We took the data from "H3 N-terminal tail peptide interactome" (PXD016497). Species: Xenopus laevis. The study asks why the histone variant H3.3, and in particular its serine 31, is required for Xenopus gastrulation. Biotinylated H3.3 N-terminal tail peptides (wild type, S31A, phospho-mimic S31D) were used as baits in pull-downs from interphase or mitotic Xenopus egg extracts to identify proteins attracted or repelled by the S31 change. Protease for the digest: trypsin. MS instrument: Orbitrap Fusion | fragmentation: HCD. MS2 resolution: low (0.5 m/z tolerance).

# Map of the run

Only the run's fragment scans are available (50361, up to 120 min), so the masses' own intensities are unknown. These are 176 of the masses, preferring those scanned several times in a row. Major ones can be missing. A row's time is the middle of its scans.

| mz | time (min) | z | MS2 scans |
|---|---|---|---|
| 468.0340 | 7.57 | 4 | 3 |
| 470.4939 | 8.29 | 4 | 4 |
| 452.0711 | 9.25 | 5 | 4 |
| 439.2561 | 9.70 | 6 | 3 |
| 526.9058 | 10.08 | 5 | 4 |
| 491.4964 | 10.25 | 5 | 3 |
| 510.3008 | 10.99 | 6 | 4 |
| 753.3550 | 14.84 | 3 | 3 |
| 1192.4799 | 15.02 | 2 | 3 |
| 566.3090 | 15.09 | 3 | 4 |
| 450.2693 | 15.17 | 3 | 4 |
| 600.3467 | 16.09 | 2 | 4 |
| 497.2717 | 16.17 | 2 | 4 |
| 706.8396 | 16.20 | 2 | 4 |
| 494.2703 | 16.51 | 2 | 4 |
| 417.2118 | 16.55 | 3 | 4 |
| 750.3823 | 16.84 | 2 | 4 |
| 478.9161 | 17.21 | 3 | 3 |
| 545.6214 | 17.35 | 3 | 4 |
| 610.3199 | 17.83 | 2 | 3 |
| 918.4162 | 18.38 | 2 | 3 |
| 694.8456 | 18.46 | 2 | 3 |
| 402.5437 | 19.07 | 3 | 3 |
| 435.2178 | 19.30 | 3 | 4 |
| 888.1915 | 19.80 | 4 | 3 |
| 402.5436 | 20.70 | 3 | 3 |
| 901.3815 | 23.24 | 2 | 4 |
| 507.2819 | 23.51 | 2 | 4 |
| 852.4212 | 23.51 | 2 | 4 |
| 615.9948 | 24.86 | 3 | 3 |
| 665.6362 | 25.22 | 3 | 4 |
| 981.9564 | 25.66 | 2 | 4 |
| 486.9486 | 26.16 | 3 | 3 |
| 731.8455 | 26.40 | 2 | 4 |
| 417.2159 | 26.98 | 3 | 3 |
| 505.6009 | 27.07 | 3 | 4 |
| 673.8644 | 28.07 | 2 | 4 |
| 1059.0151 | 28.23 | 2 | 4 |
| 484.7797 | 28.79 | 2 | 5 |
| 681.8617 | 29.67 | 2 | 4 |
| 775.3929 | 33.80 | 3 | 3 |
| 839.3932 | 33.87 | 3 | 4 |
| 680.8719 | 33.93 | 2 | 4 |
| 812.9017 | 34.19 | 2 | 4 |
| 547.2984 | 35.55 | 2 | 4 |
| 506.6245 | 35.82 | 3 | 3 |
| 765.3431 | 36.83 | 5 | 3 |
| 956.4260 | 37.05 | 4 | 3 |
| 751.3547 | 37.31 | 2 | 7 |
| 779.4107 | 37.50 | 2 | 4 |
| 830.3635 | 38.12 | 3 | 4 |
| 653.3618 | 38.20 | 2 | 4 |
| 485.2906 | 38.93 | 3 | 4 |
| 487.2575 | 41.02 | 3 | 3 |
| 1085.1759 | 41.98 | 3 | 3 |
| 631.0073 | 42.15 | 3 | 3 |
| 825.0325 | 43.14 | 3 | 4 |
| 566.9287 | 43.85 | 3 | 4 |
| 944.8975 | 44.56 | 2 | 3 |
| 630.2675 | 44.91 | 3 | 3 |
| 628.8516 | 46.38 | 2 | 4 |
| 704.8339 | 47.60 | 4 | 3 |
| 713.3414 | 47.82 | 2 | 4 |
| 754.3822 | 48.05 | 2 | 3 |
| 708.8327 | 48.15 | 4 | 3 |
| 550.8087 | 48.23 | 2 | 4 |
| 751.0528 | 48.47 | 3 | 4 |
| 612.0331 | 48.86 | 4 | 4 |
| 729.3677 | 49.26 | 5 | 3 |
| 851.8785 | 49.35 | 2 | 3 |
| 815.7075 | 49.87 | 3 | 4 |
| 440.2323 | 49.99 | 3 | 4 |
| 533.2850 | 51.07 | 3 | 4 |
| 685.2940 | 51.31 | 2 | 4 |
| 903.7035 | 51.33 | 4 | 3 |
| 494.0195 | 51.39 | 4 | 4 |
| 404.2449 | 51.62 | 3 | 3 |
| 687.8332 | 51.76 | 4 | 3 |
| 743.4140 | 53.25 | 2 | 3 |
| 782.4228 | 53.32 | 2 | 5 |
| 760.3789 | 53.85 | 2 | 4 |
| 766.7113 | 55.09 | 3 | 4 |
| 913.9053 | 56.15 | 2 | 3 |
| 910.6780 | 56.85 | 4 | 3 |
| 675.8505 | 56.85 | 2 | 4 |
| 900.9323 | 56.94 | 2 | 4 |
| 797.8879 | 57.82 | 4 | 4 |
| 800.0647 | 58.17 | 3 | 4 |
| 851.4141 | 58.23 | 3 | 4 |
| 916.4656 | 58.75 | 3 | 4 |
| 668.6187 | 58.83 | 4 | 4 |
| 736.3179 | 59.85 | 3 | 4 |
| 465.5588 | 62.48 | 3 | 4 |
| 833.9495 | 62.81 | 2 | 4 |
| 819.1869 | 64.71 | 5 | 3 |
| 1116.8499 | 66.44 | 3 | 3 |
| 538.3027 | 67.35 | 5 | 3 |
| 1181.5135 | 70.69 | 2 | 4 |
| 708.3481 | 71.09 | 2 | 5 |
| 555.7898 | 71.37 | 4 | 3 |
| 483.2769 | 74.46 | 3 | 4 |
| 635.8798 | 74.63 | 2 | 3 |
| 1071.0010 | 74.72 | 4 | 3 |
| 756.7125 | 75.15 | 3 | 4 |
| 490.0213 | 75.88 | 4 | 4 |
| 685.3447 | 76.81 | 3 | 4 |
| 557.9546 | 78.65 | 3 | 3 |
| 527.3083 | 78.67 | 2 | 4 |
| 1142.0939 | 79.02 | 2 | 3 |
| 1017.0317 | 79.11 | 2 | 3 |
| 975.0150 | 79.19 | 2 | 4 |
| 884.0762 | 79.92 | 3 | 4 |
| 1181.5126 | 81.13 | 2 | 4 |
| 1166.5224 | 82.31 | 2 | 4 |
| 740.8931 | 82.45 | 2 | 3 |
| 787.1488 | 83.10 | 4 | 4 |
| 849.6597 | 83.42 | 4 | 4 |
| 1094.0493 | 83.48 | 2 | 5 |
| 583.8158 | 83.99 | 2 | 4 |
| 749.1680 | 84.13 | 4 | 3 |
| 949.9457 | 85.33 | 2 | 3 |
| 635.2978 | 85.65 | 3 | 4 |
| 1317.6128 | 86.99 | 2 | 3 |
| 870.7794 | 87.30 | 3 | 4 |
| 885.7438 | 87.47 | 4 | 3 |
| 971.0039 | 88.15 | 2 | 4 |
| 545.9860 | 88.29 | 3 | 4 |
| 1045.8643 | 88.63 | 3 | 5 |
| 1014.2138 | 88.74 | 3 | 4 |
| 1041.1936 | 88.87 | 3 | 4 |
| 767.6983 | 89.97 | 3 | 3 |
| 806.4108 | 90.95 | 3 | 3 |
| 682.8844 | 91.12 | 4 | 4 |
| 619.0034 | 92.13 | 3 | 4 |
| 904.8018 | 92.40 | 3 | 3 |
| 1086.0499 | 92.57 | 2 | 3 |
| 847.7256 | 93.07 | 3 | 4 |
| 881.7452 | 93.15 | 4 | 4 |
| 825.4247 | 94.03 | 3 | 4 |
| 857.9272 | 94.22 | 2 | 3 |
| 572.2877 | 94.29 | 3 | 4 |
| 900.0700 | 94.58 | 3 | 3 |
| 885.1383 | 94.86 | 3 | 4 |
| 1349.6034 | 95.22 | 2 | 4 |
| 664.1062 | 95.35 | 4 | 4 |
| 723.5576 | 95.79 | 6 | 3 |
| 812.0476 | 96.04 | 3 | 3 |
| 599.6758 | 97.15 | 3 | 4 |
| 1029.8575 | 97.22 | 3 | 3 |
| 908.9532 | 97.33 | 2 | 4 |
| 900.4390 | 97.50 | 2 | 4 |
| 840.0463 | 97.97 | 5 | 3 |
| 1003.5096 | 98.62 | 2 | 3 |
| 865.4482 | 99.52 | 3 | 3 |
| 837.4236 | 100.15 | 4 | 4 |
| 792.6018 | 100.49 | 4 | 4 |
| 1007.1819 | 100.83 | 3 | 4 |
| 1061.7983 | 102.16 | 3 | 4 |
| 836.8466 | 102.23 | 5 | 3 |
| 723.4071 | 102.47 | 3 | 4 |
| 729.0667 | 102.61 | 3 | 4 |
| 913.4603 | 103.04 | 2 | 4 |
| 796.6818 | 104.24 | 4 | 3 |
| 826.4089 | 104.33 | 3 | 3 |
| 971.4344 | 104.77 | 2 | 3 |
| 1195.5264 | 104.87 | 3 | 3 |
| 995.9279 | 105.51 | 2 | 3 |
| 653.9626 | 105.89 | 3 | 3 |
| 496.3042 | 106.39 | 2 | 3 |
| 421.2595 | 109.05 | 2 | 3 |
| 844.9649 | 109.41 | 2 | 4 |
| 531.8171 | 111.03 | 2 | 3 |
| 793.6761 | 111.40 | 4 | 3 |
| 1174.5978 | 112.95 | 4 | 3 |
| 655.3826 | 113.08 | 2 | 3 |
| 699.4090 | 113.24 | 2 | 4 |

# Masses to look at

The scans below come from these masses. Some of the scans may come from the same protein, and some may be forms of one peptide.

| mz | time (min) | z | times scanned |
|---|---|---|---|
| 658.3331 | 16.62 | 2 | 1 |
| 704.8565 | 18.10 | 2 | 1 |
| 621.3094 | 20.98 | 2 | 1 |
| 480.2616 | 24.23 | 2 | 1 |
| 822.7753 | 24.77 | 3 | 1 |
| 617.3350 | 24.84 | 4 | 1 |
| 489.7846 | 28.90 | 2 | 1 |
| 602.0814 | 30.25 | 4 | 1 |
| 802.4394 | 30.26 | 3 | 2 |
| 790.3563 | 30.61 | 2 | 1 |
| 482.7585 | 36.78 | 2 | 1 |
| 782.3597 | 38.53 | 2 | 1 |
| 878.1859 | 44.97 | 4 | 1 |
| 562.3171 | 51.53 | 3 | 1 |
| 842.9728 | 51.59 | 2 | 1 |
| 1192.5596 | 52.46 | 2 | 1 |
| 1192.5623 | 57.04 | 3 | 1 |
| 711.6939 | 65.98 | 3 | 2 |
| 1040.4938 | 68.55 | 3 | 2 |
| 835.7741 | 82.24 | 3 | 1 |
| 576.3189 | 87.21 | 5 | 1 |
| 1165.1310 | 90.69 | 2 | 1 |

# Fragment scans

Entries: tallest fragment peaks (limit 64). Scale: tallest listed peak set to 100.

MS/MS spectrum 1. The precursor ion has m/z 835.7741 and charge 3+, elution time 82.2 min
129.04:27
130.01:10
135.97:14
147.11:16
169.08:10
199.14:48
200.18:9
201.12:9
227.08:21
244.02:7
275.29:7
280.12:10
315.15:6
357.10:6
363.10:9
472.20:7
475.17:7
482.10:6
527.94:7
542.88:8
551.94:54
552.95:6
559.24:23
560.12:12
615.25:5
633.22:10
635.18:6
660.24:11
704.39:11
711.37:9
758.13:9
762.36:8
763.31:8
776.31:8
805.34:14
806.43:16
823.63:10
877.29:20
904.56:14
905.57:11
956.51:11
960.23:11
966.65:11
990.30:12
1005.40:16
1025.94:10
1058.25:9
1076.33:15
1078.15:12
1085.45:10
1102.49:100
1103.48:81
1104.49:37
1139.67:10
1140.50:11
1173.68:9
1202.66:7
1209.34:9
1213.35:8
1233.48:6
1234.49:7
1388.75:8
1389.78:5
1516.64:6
Matched peaks: y1 +K = 147.11, y2 +K = 275.29, y4 +TV = 475.17, y6 +TQ = 704.39, y7 +T = 805.34, y8 +V = 904.56, y9 +T = 1005.40, y10 +P = 1102.49, y10²⁺ = 551.94, y14²⁺ = 758.13, y18³⁺ = 660.24, y21²⁺ +EGD = 1140.50, b2 +LL = 227.08, b5 +EGD = 527.94, b6 +S = 615.25, b7 +F = 762.36, b8 +D = 877.29, b9 +L = 990.30, b11 +QD = 1233.48, y1-H2O = 129.04, y3-NH3 = 357.10, y10-NH3 = 1085.45, a2 = 199.14, y10+i = 1103.48
First choice: LLEGDSFDLQDAVPTVTTQTVKK 99%
Protein: Keratin, type I cytoskeletal 18-B (krt18-b, Q7SY65) (or a close relative)

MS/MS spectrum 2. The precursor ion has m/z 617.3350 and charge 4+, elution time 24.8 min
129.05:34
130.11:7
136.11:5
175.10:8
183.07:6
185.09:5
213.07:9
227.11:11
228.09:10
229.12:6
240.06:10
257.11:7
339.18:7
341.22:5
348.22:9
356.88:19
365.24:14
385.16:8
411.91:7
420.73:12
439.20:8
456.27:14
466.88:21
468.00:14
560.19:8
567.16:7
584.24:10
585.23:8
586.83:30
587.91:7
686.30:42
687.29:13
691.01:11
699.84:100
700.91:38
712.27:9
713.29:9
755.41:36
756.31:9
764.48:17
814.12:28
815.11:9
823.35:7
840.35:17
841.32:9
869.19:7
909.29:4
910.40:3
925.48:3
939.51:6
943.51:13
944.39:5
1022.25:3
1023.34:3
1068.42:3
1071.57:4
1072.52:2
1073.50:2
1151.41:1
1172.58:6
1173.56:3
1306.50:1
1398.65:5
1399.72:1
Matched peaks: y1 +R = 175.10, y6 = 686.30, y8 +EK = 943.51, y9 +Q = 1071.57, y10 +T = 1172.58, y10²⁺ = 586.83, y12 +PE = 1398.65, y12²⁺ = 699.84, y12³⁺ = 466.88, y13²⁺ +E = 764.48, y14²⁺ +V = 814.12, b4 = 456.27, b5 +Q = 584.24, b6 +Q = 712.27, b6²⁺ = 356.88, b7 +Q = 840.35, b7²⁺ = 420.73, b9 +VE = 1068.42, y2-NH3 = 257.11, y8-H2O = 925.48, y12-H2O²⁺ = 691.01, y13-H2O²⁺ = 755.41, b3-H2O = 339.18, b4-NH3 = 439.20, b5-NH3 = 567.16, b7-NH3 = 823.35, y6+i = 687.29, b7+i = 841.32, y8+i = 944.39, y9+i = 1072.52, y10+i = 1173.56, y12+i = 1399.72
First choice: VKEVQQQVEPETQEKPLTTVR 99%
Protein: protein PRRC2C isoform X1 (prrc2c.L, A0A8J0UXG1)

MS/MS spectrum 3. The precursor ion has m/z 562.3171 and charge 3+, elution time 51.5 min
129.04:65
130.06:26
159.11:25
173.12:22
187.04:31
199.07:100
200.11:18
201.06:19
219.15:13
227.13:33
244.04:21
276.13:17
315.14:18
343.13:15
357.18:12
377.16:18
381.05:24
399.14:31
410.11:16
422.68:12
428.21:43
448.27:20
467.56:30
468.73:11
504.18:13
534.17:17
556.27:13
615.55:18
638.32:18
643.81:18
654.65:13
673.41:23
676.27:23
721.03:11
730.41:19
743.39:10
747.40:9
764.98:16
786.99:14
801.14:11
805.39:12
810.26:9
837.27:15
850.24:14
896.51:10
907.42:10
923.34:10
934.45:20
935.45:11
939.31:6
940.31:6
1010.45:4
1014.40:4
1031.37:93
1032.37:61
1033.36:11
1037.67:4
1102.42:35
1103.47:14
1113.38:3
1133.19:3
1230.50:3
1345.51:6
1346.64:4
Matched peaks: y2 +EK = 276.13, y3 +T = 377.16, y6 +ISV = 676.27, y7 +E = 805.39, y8 +E = 934.45, y8²⁺ = 467.56, y9 +P = 1031.37, y10 +A = 1102.42, y11 +K = 1230.50, y12 +D = 1345.51, y12²⁺ = 673.41, b2 +IL = 227.13, y1-H2O = 129.04, y9-NH3 = 1014.40, y13-H2O²⁺ = 721.03, a2 = 199.07, precursor-H2O³⁺ = 556.27, y8+i = 935.45, y9+i = 1032.37, y10+i = 1103.47, y12+i = 1346.64
First choice: ILIDKAPEEISVTEK 99%
Protein: protein PRRC2C isoform X1 (prrc2c.L, A0A8J0UXG1)

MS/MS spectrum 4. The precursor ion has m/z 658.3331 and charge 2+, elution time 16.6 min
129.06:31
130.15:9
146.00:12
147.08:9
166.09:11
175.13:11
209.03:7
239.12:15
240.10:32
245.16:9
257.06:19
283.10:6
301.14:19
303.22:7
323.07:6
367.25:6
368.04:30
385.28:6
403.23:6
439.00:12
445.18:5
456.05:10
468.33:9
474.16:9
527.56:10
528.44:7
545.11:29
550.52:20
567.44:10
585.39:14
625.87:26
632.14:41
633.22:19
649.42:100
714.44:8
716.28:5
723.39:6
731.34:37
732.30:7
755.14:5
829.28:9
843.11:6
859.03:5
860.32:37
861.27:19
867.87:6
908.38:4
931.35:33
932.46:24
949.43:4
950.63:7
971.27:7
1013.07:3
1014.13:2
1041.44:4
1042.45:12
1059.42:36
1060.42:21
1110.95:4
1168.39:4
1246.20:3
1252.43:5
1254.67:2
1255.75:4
Matched peaks: y1 +R = 175.13, y3 +VE = 403.23, y4 +A = 474.16, y5 +A = 545.11, y6 +S = 632.14, y7 +V = 731.34, y8 +E = 860.32, y9 +A = 931.35, y10 +Q = 1059.42, b2 +QQ = 257.06, b4 +QA = 456.05, y10-H2O = 1041.44, y10-NH3 = 1042.45, b2-H2O = 239.12, b2-NH3 = 240.10, b3-NH3 = 368.04, b4-NH3 = 439.00, precursor-H2O²⁺ = 649.42, y6+i = 633.22, y7+i = 732.30, y8+i = 861.27, y9+i = 932.46, y10+i = 1060.42
First choice: QQQAEVSAAVER 99%
Protein: a variant or close relative of protein PRRC2C isoform X1 (prrc2c.L, A0A8J0UXG1)

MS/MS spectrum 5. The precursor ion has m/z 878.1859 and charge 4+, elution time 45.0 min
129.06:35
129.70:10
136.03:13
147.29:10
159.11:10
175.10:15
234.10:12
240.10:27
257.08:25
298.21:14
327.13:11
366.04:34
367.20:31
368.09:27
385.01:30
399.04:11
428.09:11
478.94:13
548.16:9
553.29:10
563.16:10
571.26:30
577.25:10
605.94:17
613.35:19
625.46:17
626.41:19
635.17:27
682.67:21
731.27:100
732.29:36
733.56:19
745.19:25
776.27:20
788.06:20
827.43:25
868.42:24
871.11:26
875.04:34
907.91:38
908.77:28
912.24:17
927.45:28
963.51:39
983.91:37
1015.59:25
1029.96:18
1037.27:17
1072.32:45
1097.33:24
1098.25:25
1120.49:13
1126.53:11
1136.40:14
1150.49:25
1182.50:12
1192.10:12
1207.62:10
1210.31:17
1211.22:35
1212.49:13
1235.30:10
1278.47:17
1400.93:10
Matched peaks: y1 +R = 175.10, y6 = 731.27, y6²⁺ = 366.04, y8 +PV = 927.45, y17²⁺ = 907.91, y19²⁺ +SQ = 1015.59, y20²⁺ +L = 1072.32, y22²⁺ +GV = 1150.49, y24²⁺ +QQ = 1278.47, b2 +QQ = 257.08, b2²⁺ = 129.06, b3 +Q = 385.01, b4 +W = 571.26, b6 +QQ = 827.43, b9 +QQQ = 1211.22, b2-NH3 = 240.10, b4-H2O = 553.29, immonium W = 159.11, y6+i = 732.29
First choice: QQQWQQQQQGVLSQPTQSQASTSPVPPPQHR 90%
Protein: protein PRRC2C isoform X1 (prrc2c.L, A0A8J0UXG1)

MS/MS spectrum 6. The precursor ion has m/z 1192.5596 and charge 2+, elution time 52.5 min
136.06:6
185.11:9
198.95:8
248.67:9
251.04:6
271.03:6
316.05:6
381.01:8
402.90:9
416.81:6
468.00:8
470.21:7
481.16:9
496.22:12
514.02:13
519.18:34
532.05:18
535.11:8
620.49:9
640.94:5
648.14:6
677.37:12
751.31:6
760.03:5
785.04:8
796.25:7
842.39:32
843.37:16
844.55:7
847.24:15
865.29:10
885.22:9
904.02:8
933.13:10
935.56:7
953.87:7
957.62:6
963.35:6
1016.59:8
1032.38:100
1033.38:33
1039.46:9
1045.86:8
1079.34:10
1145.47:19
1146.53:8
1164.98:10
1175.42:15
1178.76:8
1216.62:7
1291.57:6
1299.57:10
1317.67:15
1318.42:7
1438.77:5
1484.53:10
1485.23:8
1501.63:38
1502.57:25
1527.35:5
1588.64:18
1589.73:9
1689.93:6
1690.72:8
Matched peaks: y5 = 519.18, y10 = 1032.38, y11 +L = 1145.47, y12 +A = 1216.62, y13 +T = 1317.67, y15 +PS = 1501.63, y15²⁺ = 751.31, y16 +S = 1588.64, b3 +ESV = 316.05, b5 +TD = 532.05, b7 +YT = 796.25, y13-H2O = 1299.57, y15-NH3 = 1484.53, b2-H2O = 198.95, b5-H2O = 514.02, b8-H2O = 865.29, b9-NH3 = 963.35, a10 = 1039.46, immonium Y = 136.06, y10+i = 1033.38, y11+i = 1146.53, y15+i = 1502.57, y16+i = 1589.73
First choice: ESVTDYTSPSTALPNNSTPSSTK 99%
Protein: protein PRRC2C isoform X1 (prrc2c.L, A0A8J0UXG1)

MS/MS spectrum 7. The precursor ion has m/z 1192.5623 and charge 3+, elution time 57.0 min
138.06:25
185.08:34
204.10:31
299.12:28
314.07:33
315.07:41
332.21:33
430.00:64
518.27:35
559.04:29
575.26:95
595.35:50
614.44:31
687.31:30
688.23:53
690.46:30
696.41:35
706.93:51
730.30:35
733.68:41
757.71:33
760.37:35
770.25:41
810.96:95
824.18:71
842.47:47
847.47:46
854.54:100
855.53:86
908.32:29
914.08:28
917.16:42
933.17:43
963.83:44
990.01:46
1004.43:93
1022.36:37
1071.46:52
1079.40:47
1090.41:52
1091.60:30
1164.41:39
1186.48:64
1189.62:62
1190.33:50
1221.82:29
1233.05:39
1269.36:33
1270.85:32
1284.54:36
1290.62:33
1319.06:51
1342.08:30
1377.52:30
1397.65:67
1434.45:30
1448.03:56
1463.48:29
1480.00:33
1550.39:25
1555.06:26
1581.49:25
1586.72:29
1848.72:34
Matched peaks: y2 +GK = 204.10, y3 +Q = 332.21, y5 +QD = 575.26, y6 +I = 688.23, y10 = 1004.43, y12 +NA = 1189.62, y12²⁺ = 595.35, y13 +T = 1290.62, y14 +S = 1377.52, y15 +G = 1434.45, y19 = 1848.72, y23²⁺ = 1090.41, y27²⁺ = 1319.06, b9 = 842.47, b14 = 1397.65, b19²⁺ = 914.08, b22²⁺ +AED = 1071.46, y3-H2O = 314.07, b14-H2O²⁺ = 690.46
First choice: EGGGRNLGTPSELESTAAVAEDGSTNASGTAIQDQGK 90%
Protein: protein PRRC2C isoform X1 (prrc2c.L, A0A8J0UXG1)

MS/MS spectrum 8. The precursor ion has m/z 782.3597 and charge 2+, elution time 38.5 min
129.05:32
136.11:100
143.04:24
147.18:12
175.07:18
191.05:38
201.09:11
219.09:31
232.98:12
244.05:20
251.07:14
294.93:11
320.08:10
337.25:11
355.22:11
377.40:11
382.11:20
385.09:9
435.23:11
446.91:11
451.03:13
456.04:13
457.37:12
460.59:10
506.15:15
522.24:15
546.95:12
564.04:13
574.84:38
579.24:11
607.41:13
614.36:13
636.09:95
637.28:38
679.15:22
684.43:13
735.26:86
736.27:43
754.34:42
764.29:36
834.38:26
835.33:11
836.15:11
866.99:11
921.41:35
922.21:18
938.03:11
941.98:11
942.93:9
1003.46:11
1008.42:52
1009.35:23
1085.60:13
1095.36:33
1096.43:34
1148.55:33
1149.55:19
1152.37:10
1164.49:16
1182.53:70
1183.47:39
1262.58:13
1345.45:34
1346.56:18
Matched peaks: y1 +R = 175.07, y3 +PY = 435.23, y4 +S = 522.24, y5 +G = 579.24, y6 +G = 636.09, y7 +V = 735.26, y8 +V = 834.38, y9 +S = 921.41, y10 +S = 1008.42, y11 +S = 1095.36, y12 +S = 1182.53, y13 +Y = 1345.45, b2 +SM = 219.09, b3 +Y = 382.11, y2-H2O = 320.08, y12-H2O = 1164.49, b2-H2O = 201.09, b4-H2O = 451.03, a2 = 191.05, immonium Y = 136.11, y6+i = 637.28, y7+i = 736.27, y8+i = 835.33, y9+i = 922.21, y10+i = 1009.35, y12+i = 1183.47, y13+i = 1346.56
First choice: SMYSSSSVVGGSPYR 99%
Protein: Keratin, type I cytoskeletal 18-B (krt18-b, Q7SY65) (or a close relative)

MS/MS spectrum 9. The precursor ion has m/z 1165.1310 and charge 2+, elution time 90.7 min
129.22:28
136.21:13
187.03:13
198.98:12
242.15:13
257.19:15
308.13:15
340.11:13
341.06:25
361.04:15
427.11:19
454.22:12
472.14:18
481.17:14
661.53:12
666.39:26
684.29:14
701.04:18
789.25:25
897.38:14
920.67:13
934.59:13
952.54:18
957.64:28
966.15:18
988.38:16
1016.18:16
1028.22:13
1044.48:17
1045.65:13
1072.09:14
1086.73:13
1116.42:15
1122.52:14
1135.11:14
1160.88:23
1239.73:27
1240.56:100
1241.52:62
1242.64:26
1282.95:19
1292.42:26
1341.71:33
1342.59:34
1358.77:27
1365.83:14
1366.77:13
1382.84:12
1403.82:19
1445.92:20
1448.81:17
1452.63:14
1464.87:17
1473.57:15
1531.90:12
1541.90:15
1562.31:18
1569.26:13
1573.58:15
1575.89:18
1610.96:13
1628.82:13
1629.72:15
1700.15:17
Matched peaks: y3 +TLK = 361.04, y7 = 789.25, y9 +PA = 957.64, y10 +S = 1044.48, y12 +PV = 1240.56, y13 +T = 1341.71, y15 +SL = 1541.90, y16 +S = 1628.82, b4 = 472.14, b6 +QT = 701.04, b9 +SSL = 988.38, y2-H2O = 242.15, b4-H2O = 454.22, b6-NH3 = 684.29, b14-NH3 = 1452.63, y10+i = 1045.65, y12+i = 1241.52, y13+i = 1342.59, y16+i = 1629.72
First choice: ETLQQTSSLTPVSPATVDLTLK 90%
Protein: protein PRRC2C isoform X1 (prrc2c.L, A0A8J0UXG1)

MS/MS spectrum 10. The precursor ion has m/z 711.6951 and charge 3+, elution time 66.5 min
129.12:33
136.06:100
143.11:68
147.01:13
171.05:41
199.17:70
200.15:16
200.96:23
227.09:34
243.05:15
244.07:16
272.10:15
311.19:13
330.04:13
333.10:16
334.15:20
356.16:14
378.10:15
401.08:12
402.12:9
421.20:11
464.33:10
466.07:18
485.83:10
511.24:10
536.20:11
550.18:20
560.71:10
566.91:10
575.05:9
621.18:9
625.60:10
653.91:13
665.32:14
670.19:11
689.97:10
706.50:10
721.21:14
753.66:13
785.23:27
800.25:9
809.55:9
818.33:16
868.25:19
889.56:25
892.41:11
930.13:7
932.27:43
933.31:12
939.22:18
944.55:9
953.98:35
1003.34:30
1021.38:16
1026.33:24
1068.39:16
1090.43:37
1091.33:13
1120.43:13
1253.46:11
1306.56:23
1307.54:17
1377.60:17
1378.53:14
Matched peaks: y1 +K = 147.01, y4 +KFN = 536.20, y5 +E = 665.32, y5²⁺ = 333.10, y7 +NI = 892.41, y8 +E = 1021.38, y8²⁺ = 511.24, y9 +V = 1120.43, y9²⁺ = 560.71, y10²⁺ +E = 625.60, y11 +G = 1306.56, y11²⁺ = 653.91, y12 +A = 1377.60, y13²⁺ +E = 753.66, y14²⁺ +E = 818.33, y16²⁺ +AA = 889.56, y17²⁺ +E = 953.98, b2 +LL = 227.09, b3 +E = 356.16, b12²⁺ = 621.18, y1-H2O = 129.12, y2-H2O = 243.05, y2-NH3 = 244.07, a2 = 199.17, y11+i = 1307.54, y12+i = 1378.53
First choice: LLEAAEEAGEVENIEKFNK 99%
Protein: Flap endonuclease 1-B (fen1-b, P70054)

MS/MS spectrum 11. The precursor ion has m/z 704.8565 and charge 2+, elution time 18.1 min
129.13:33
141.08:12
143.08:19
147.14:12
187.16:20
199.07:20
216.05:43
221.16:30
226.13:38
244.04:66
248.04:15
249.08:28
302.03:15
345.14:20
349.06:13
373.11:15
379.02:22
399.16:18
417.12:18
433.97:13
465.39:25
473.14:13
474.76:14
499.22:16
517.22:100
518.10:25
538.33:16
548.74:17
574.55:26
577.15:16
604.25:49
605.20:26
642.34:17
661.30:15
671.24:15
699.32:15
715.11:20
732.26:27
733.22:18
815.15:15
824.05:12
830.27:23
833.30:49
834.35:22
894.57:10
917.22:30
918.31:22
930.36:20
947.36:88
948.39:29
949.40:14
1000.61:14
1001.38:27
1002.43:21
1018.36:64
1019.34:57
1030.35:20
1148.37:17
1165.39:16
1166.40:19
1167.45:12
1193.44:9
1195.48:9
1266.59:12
Matched peaks: y1 +K = 147.14, y2 +T = 248.04, y3 +T = 349.06, y5 +PA = 517.22, y6 +S = 604.25, y7 +Q = 732.26, y8 +T = 833.30, y8²⁺ = 417.12, y9 +N = 947.36, y10 +A = 1018.36, y11 +F = 1165.39, y12 +T = 1266.59, b2 +AA = 143.08, b3 +T = 244.04, y1-H2O = 129.13, y5-H2O = 499.22, y9-NH3 = 930.36, y10-NH3 = 1001.38, b3-H2O = 226.13, b4-H2O = 373.11, a3 = 216.05, y5+i = 518.10, y6+i = 605.20, y8+i = 834.35, y9+i = 948.39, y10-NH3+i = 1002.43
First choice: AATFANTQSPATTK 99%
Protein: a variant or close relative of protein PRRC2C isoform X1 (prrc2c.L, A0A8J0UXG1)

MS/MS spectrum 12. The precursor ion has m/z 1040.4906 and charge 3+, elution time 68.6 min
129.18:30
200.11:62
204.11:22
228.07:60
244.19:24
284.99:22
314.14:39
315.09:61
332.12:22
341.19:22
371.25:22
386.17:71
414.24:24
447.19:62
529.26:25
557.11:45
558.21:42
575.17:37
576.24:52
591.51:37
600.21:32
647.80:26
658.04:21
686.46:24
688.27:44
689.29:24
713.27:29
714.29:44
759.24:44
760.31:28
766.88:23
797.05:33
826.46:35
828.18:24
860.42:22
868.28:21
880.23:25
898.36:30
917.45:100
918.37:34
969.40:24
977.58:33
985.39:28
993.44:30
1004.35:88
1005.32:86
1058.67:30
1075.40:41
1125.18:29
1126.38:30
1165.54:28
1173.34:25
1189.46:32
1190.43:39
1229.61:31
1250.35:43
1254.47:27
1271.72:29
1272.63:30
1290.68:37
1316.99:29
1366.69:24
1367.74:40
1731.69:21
Against scan 7, the neutral mass is about 456.22 Da lighter. Recurring here: that scan's y2, y3, y5, y6, y10, y12 and y13. Shifted by that mass: that scan's b9 to 386.17 (b4 here).
Matched peaks: y2 +GK = 204.11, y3 +Q = 332.12, y4 +D = 447.19, y5 +Q = 575.17, y6 +I = 688.27, y7 +A = 759.24, y8 +T = 860.42, y9 +G = 917.45, y10 +S = 1004.35, y11 +A = 1075.40, y12 +N = 1189.46, y13 +T = 1290.68, y28²⁺ = 1367.74, b2 +NL = 228.07, b3 +G = 284.99, b4 +T = 386.17, b22²⁺ = 1058.67, y3-H2O = 314.14, y3-NH3 = 315.09, y18-H2O = 1731.69, b13-NH3 = 1254.47, a2 = 200.11, y6+i = 689.29, y7+i = 760.31, y9+i = 918.37
First choice: NLGTPSELESTAAVAEDGSTNASGTAIQDQGK 99%
Protein: protein PRRC2C isoform X1 (prrc2c.L, A0A8J0UXG1)

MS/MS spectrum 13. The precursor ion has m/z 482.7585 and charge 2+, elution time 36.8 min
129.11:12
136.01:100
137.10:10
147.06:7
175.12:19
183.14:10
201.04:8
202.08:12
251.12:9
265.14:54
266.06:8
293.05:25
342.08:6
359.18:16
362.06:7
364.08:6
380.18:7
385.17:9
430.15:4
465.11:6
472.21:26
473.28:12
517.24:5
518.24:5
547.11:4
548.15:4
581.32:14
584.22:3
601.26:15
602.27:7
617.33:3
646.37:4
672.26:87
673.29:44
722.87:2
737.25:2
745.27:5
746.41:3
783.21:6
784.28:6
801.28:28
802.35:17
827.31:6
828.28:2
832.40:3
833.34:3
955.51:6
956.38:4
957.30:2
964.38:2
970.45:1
Matched peaks: y1 +R = 175.12, y3 +AI = 359.18, y4 +L = 472.21, y5 +E = 601.26, y6 +A = 672.26, y7 +E = 801.28, b2 +YE = 293.05, b3 +A = 364.08, y3-NH3 = 342.08, y5-NH3 = 584.22, a2 = 265.14, a4 = 465.11, y5+i = 602.27, y6+i = 673.29, y7+i = 802.35
First choice: YEAELAIR 99%
Protein: Keratin, type I cytoskeletal 18-B (krt18-b, Q7SY65) (or a close relative)

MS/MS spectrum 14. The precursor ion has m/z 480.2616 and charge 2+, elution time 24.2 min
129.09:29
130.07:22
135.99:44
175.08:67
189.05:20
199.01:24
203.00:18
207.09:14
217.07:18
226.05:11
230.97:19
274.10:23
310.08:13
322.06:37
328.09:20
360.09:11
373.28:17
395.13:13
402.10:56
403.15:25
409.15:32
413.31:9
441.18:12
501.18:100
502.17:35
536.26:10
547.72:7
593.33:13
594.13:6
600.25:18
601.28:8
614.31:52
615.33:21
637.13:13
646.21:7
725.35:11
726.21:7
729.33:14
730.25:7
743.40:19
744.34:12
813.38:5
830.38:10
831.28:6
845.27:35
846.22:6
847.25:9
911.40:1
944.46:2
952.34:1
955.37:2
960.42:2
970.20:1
Matched peaks: y1 +R = 175.08, y2 +V = 274.10, y3 +Q = 402.10, y4 +V = 501.18, y5 +L = 614.31, y6 +E = 743.40, y7 +S = 830.38, b2 +ES = 217.07, y6-H2O = 725.35, y7-NH3 = 813.38, b2-H2O = 199.01, b3-H2O = 328.09, b4-H2O = 441.18, a2 = 189.05, y4+i = 502.17, y5+i = 615.33, y6+i = 744.34, y7+i = 831.28
First choice: ESELVQVR 99%
Protein: Keratin, type I cytoskeletal 18-B (krt18-b, Q7SY65) (or a close relative)

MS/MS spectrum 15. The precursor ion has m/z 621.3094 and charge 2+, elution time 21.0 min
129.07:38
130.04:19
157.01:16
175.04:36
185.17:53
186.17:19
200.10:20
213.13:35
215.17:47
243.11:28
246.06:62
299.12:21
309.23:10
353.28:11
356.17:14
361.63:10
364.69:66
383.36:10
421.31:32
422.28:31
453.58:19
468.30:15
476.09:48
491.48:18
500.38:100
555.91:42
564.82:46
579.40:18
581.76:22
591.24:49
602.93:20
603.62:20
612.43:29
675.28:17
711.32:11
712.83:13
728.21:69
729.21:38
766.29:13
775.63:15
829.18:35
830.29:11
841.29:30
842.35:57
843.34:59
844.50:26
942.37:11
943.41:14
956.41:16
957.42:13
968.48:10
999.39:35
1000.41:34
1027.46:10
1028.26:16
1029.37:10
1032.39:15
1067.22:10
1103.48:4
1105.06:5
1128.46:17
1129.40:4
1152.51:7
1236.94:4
Matched peaks: y1 +R = 175.04, y2 +A = 246.06, y4 +TE = 476.09, y5 +D = 591.24, y6 +H = 728.21, y6²⁺ = 364.69, y7 +L = 841.29, y7²⁺ = 421.31, y8 +T = 942.37, y9 +G = 999.39, y9²⁺ = 500.38, y10 +E = 1128.46, y10²⁺ = 564.82, b2 +LE = 243.11, b7 = 766.29, y1-H2O = 157.01, a2 = 215.17, precursor-H2O²⁺ = 612.43, y6+i = 729.21, y10+i = 1129.40
First choice: LEGTLHDTEAR 99%
Protein: Keratin, type I cytoskeletal 18-B (krt18-b, Q7SY65) (or a close relative)

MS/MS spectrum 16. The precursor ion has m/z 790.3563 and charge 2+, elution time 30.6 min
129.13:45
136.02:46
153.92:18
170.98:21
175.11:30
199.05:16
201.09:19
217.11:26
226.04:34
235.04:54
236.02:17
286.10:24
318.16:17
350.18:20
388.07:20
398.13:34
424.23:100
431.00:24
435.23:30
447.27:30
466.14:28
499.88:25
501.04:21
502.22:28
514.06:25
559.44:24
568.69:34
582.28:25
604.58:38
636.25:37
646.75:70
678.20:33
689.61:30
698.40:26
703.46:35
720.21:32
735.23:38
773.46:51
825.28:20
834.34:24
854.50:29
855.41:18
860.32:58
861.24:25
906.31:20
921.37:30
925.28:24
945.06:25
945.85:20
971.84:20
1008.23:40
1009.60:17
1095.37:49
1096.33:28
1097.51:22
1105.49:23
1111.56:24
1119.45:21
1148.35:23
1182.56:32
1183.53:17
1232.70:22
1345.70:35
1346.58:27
Relative to scan 8, the neutral mass is about 15.99 Da heavier. Recurring here: scan 8's y3, y6, y7, y8, y9, y11, y12 and y13. Moved by the same mass: that scan's b2 to 235.04, b3 to 398.13.
Matched peaks: y1 +R = 175.11, y3 +PY = 435.23, y6 +GGS = 636.25, y7 +V = 735.23, y8 +V = 834.34, y9 +S = 921.37, y11 +SS = 1095.37, y12 +S = 1182.56, y13 +Y = 1345.70, b2 +SM(ox) = 235.04, b3 +Y = 398.13, b2-H2O = 217.11, immonium Y = 136.02, y11+i = 1096.33, y12+i = 1183.53, y13+i = 1346.58
First choice: SM(ox)YSSSSVVGGSPYR 99%
Protein: Keratin, type I cytoskeletal 18-B (krt18-b, Q7SY65) (or a close relative)

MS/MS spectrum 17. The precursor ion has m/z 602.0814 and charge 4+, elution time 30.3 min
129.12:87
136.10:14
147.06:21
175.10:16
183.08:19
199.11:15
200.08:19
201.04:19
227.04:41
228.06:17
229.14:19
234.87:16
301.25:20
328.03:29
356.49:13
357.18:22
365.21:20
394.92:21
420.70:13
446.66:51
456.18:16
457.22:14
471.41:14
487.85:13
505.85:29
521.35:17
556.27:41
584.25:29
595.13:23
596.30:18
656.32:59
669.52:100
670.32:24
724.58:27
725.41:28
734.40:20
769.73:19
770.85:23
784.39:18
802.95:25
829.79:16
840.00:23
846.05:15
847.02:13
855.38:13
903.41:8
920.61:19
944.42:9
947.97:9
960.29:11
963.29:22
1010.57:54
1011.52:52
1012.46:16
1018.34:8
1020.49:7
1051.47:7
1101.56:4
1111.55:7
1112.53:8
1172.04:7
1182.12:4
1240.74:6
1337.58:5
Matched peaks: y1 +R = 175.10, y6 = 656.32, y7 +K = 784.39, y9 +PE = 1010.57, y9²⁺ = 505.85, y10 +T = 1111.55, y10²⁺ = 556.27, y11 +E = 1240.74, y12 +P = 1337.58, y12²⁺ = 669.52, y12³⁺ = 446.66, b3 +VKE = 357.18, b4 +V = 456.18, b5 +Q = 584.25, b7²⁺ +QQ = 420.70, b9-NH3 = 1051.47, a2 = 200.08
First choice: VKEVQQQVEPETPEKPLTAVR 99%
Protein: a variant or close relative of protein PRRC2C isoform X1 (prrc2c.L, A0A8J0UXG1)

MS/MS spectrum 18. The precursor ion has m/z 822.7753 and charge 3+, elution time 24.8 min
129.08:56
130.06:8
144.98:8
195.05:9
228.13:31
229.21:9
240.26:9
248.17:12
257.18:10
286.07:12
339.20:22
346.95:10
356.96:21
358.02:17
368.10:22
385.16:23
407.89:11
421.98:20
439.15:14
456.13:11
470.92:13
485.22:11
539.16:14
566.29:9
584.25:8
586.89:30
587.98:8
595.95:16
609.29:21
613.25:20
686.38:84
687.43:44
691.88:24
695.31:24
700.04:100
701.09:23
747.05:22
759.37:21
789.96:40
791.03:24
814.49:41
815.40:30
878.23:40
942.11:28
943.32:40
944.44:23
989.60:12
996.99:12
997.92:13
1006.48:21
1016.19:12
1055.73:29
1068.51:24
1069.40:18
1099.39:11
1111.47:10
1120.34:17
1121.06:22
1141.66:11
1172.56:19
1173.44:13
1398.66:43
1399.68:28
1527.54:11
The same neutral mass as scan 2, at another charge and at about the same time. Shared peaks include that scan's b6²⁺, b9, y6, y8, y10, y10²⁺, y12 and y12²⁺.
Matched peaks: y6 = 686.38, y7 +K = 814.49, y7²⁺ = 407.89, y8 +E = 943.32, y10 +TQ = 1172.56, y10²⁺ = 586.89, y12 +PE = 1398.66, y12²⁺ = 700.04, y15²⁺ +QVE = 878.23, y16²⁺ +Q = 942.11, y17²⁺ +Q = 1006.48, y18²⁺ +V = 1055.73, y19²⁺ +E = 1120.34, y19³⁺ = 747.05, y20³⁺ +K = 789.96, b2 +VK = 228.13, b4 +EV = 456.13, b5 +Q = 584.25, b6²⁺ +Q = 356.96, b9 +QVE = 1068.51, y2-NH3 = 257.18, y17-H2O²⁺ = 996.99, b3-H2O = 339.20, b4-NH3 = 439.15, b5-H2O = 566.29, b6-NH3 = 695.31, y6+i = 687.43, y8+i = 944.44, b9+i = 1069.40, y10+i = 1173.44, y12+i = 1399.68
First choice: VKEVQQQVEPETQEKPLTTVR 99%
Protein: protein PRRC2C isoform X1 (prrc2c.L, A0A8J0UXG1)

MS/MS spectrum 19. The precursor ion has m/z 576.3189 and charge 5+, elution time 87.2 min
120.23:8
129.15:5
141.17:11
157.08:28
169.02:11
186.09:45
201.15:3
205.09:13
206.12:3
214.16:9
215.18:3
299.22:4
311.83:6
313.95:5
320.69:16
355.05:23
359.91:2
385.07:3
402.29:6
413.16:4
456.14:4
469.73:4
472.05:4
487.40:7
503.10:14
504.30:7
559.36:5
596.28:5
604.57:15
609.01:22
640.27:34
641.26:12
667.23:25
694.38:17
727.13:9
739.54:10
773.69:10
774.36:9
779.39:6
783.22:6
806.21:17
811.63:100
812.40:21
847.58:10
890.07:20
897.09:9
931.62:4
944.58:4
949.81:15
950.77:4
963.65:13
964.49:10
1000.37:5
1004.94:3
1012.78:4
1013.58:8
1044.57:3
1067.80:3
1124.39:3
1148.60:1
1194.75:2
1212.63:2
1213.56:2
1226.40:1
Matched peaks: y3 +NLR = 402.29, y4 +T = 503.10, y5 +H = 640.27, y5²⁺ = 320.69, y6 +V = 739.54, y8 +NF = 1000.37, y10 +IV = 1212.63, y14²⁺ = 847.58, y16²⁺ +AP = 931.62, y21³⁺ = 811.63, b2 +NV = 214.16, b13²⁺ = 727.13, b16²⁺ +PDI = 890.07, y1-H2O = 157.08, y3-NH3 = 385.07, b6-H2O = 596.28, a2 = 186.09, y5+i = 641.26
First choice: NVTMPAVFRAPIRPDIVNFVHTNLR 99%
Protein: Large ribosomal subunit protein uL4A (rpl4-a, P08429)

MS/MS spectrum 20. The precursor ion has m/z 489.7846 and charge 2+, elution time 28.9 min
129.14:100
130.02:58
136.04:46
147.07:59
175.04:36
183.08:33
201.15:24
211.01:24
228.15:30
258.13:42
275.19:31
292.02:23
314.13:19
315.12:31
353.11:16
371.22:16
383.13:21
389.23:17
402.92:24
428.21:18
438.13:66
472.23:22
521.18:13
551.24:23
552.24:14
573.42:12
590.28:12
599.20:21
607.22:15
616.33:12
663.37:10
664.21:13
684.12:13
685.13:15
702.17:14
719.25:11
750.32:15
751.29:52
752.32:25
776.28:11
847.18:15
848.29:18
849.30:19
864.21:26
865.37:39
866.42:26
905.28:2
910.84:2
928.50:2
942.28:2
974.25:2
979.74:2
Matched peaks: y1 +K = 147.07, y2 +Q = 275.19, y3 +Y = 438.13, y4 +I = 551.24, y5 +L = 664.21, y6 +S = 751.29, y7 +N = 865.37, b2 +IN = 228.15, b3 +S = 315.12, b4 +L = 428.21, y1-H2O = 129.14, y2-NH3 = 258.13, b2-NH3 = 211.01, immonium Y = 136.04, y6+i = 752.32, y7+i = 866.42
First choice: INSLIYQK 99%
Protein: protein PRRC2C isoform X1 (prrc2c.L, A0A8J0UXG1)

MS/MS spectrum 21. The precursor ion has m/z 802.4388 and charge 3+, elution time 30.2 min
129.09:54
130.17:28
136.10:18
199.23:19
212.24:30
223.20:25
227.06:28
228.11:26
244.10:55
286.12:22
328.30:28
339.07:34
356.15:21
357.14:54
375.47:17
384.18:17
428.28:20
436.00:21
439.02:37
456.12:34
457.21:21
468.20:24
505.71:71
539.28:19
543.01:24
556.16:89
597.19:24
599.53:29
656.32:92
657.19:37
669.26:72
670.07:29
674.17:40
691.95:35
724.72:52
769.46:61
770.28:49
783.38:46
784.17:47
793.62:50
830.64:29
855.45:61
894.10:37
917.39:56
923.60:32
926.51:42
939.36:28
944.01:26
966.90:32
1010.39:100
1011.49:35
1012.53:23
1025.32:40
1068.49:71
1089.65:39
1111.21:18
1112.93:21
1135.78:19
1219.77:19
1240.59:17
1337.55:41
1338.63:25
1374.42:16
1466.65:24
Same neutral mass as scan 17, at another charge and at about the same time. The peaks in common include scan 17's y6, y7, y9, y9²⁺, y10²⁺, y11, y12 and y12²⁺.
Matched peaks: y6 = 656.32, y7 +K = 784.17, y9 +PE = 1010.39, y9²⁺ = 505.71, y10²⁺ +T = 556.16, y11 +E = 1240.59, y12 +P = 1337.55, y12²⁺ = 669.26, y13 +E = 1466.65, y14²⁺ +V = 783.38, y18²⁺ = 1025.32, y19²⁺ +E = 1089.65, y20³⁺ +K = 769.46, b3 +VKE = 357.14, b4 +V = 456.12, b8 = 939.36, b9 +E = 1068.49, b3-H2O = 339.07, y4-H2O or a4 = 428.28, y6+i = 657.19, y9+i = 1011.49, y12+i = 1338.63
First choice: VKEVQQQVEPETPEKPLTAVR 99%
Protein: a variant or close relative of protein PRRC2C isoform X1 (prrc2c.L, A0A8J0UXG1)

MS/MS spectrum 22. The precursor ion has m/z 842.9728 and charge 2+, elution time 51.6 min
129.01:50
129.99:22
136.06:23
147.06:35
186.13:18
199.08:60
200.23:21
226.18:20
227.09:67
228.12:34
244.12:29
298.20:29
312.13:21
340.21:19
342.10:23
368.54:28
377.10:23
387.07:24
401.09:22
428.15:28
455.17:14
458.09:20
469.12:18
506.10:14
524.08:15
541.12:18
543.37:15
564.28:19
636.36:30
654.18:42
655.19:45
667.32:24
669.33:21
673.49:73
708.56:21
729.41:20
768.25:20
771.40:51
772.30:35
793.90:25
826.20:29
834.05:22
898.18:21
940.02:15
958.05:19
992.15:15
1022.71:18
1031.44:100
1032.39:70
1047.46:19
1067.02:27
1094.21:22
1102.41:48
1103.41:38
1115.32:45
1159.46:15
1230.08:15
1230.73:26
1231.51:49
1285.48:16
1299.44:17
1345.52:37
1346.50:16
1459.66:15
The same neutral mass as scan 3, in a different charge state and at about the same time. The peaks in common include scan 3's b2, y3, y9, y10, y11, y12 and y12²⁺.
Matched peaks: y1 +K = 147.06, y3 +TE = 377.10, y9 = 1031.44, y10 +A = 1102.41, y11 +K = 1230.73, y12 +D = 1345.52, y12²⁺ = 673.49, b2 +IL = 227.09, b3 +I = 340.21, b4 +D = 455.17, b6 +KA = 654.18, y1-H2O = 129.01, y4-H2O = 458.09, b6-H2O = 636.36, a2 = 199.08, a3 = 312.13, precursor-H2O²⁺ = 834.05, y9+i = 1032.39, y10+i = 1103.41, y12+i = 1346.50
First choice: ILIDKAPEEISVTEK 99%
Protein: protein PRRC2C isoform X1 (prrc2c.L, A0A8J0UXG1)

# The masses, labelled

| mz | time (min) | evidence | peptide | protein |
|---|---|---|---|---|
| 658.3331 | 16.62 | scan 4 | QQQAEVSAAVER | a variant or close relative of prrc2c.L |
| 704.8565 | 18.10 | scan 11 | AATFANTQSPATTK | a variant or close relative of prrc2c.L |
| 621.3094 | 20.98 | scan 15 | LEGTLHDTEAR | krt18-b (or a close relative) |
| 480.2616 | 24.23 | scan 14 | ESELVQVR | krt18-b (or a close relative) |
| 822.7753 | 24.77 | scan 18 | VKEVQQQVEPETQEKPLTTVR | prrc2c.L |
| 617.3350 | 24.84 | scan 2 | VKEVQQQVEPETQEKPLTTVR | prrc2c.L |
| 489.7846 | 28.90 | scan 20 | INSLIYQK | prrc2c.L |
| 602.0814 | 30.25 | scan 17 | VKEVQQQVEPETPEKPLTAVR | a variant or close relative of prrc2c.L |
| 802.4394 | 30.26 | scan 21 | VKEVQQQVEPETPEKPLTAVR | a variant or close relative of prrc2c.L |
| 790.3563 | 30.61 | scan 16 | SM(ox)YSSSSVVGGSPYR | krt18-b (or a close relative) |
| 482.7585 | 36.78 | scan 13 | YEAELAIR | krt18-b (or a close relative) |
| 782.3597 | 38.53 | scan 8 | SMYSSSSVVGGSPYR | krt18-b (or a close relative) |
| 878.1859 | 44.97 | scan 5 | QQQWQQQQQGVLSQPTQSQASTSPVPPPQHR | prrc2c.L |
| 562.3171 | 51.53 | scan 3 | ILIDKAPEEISVTEK | prrc2c.L |
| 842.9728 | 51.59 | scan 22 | ILIDKAPEEISVTEK | prrc2c.L |
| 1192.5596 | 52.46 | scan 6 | ESVTDYTSPSTALPNNSTPSSTK | prrc2c.L |
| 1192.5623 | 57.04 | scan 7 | EGGGRNLGTPSELESTAAVAEDGSTNASGTAIQDQGK | prrc2c.L |
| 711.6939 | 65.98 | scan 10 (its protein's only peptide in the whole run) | LLEAAEEAGEVENIEKFNK | fen1-b (rests on one peptide) |
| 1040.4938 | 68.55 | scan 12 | NLGTPSELESTAAVAEDGSTNASGTAIQDQGK | prrc2c.L |
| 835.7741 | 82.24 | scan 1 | LLEGDSFDLQDAVPTVTTQTVKK | krt18-b (or a close relative) |
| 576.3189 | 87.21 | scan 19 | NVTMPAVFRAPIRPDIVNFVHTNLR | rpl4-a |
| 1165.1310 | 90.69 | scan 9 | ETLQQTSSLTPVSPATVDLTLK | prrc2c.L |

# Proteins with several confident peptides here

- Scans 1, 8, 13, 14, 15 and 16: 5 peptides of Keratin, type I cytoskeletal 18-B (krt18-b, Q7SY65). These scans cover residues 6-20, 170-177, 322-332, 348-355 and 385-407 of its 432 residues. 1 of the peptides could also come from a close relative.
- Scans 2, 3, 4, 5, 6, 7, 9, 11, 12, 17, 18, 20, 21 and 22: 11 peptides of protein PRRC2C isoform X1 (prrc2c.L, A0A8J0UXG1) or of its close relatives.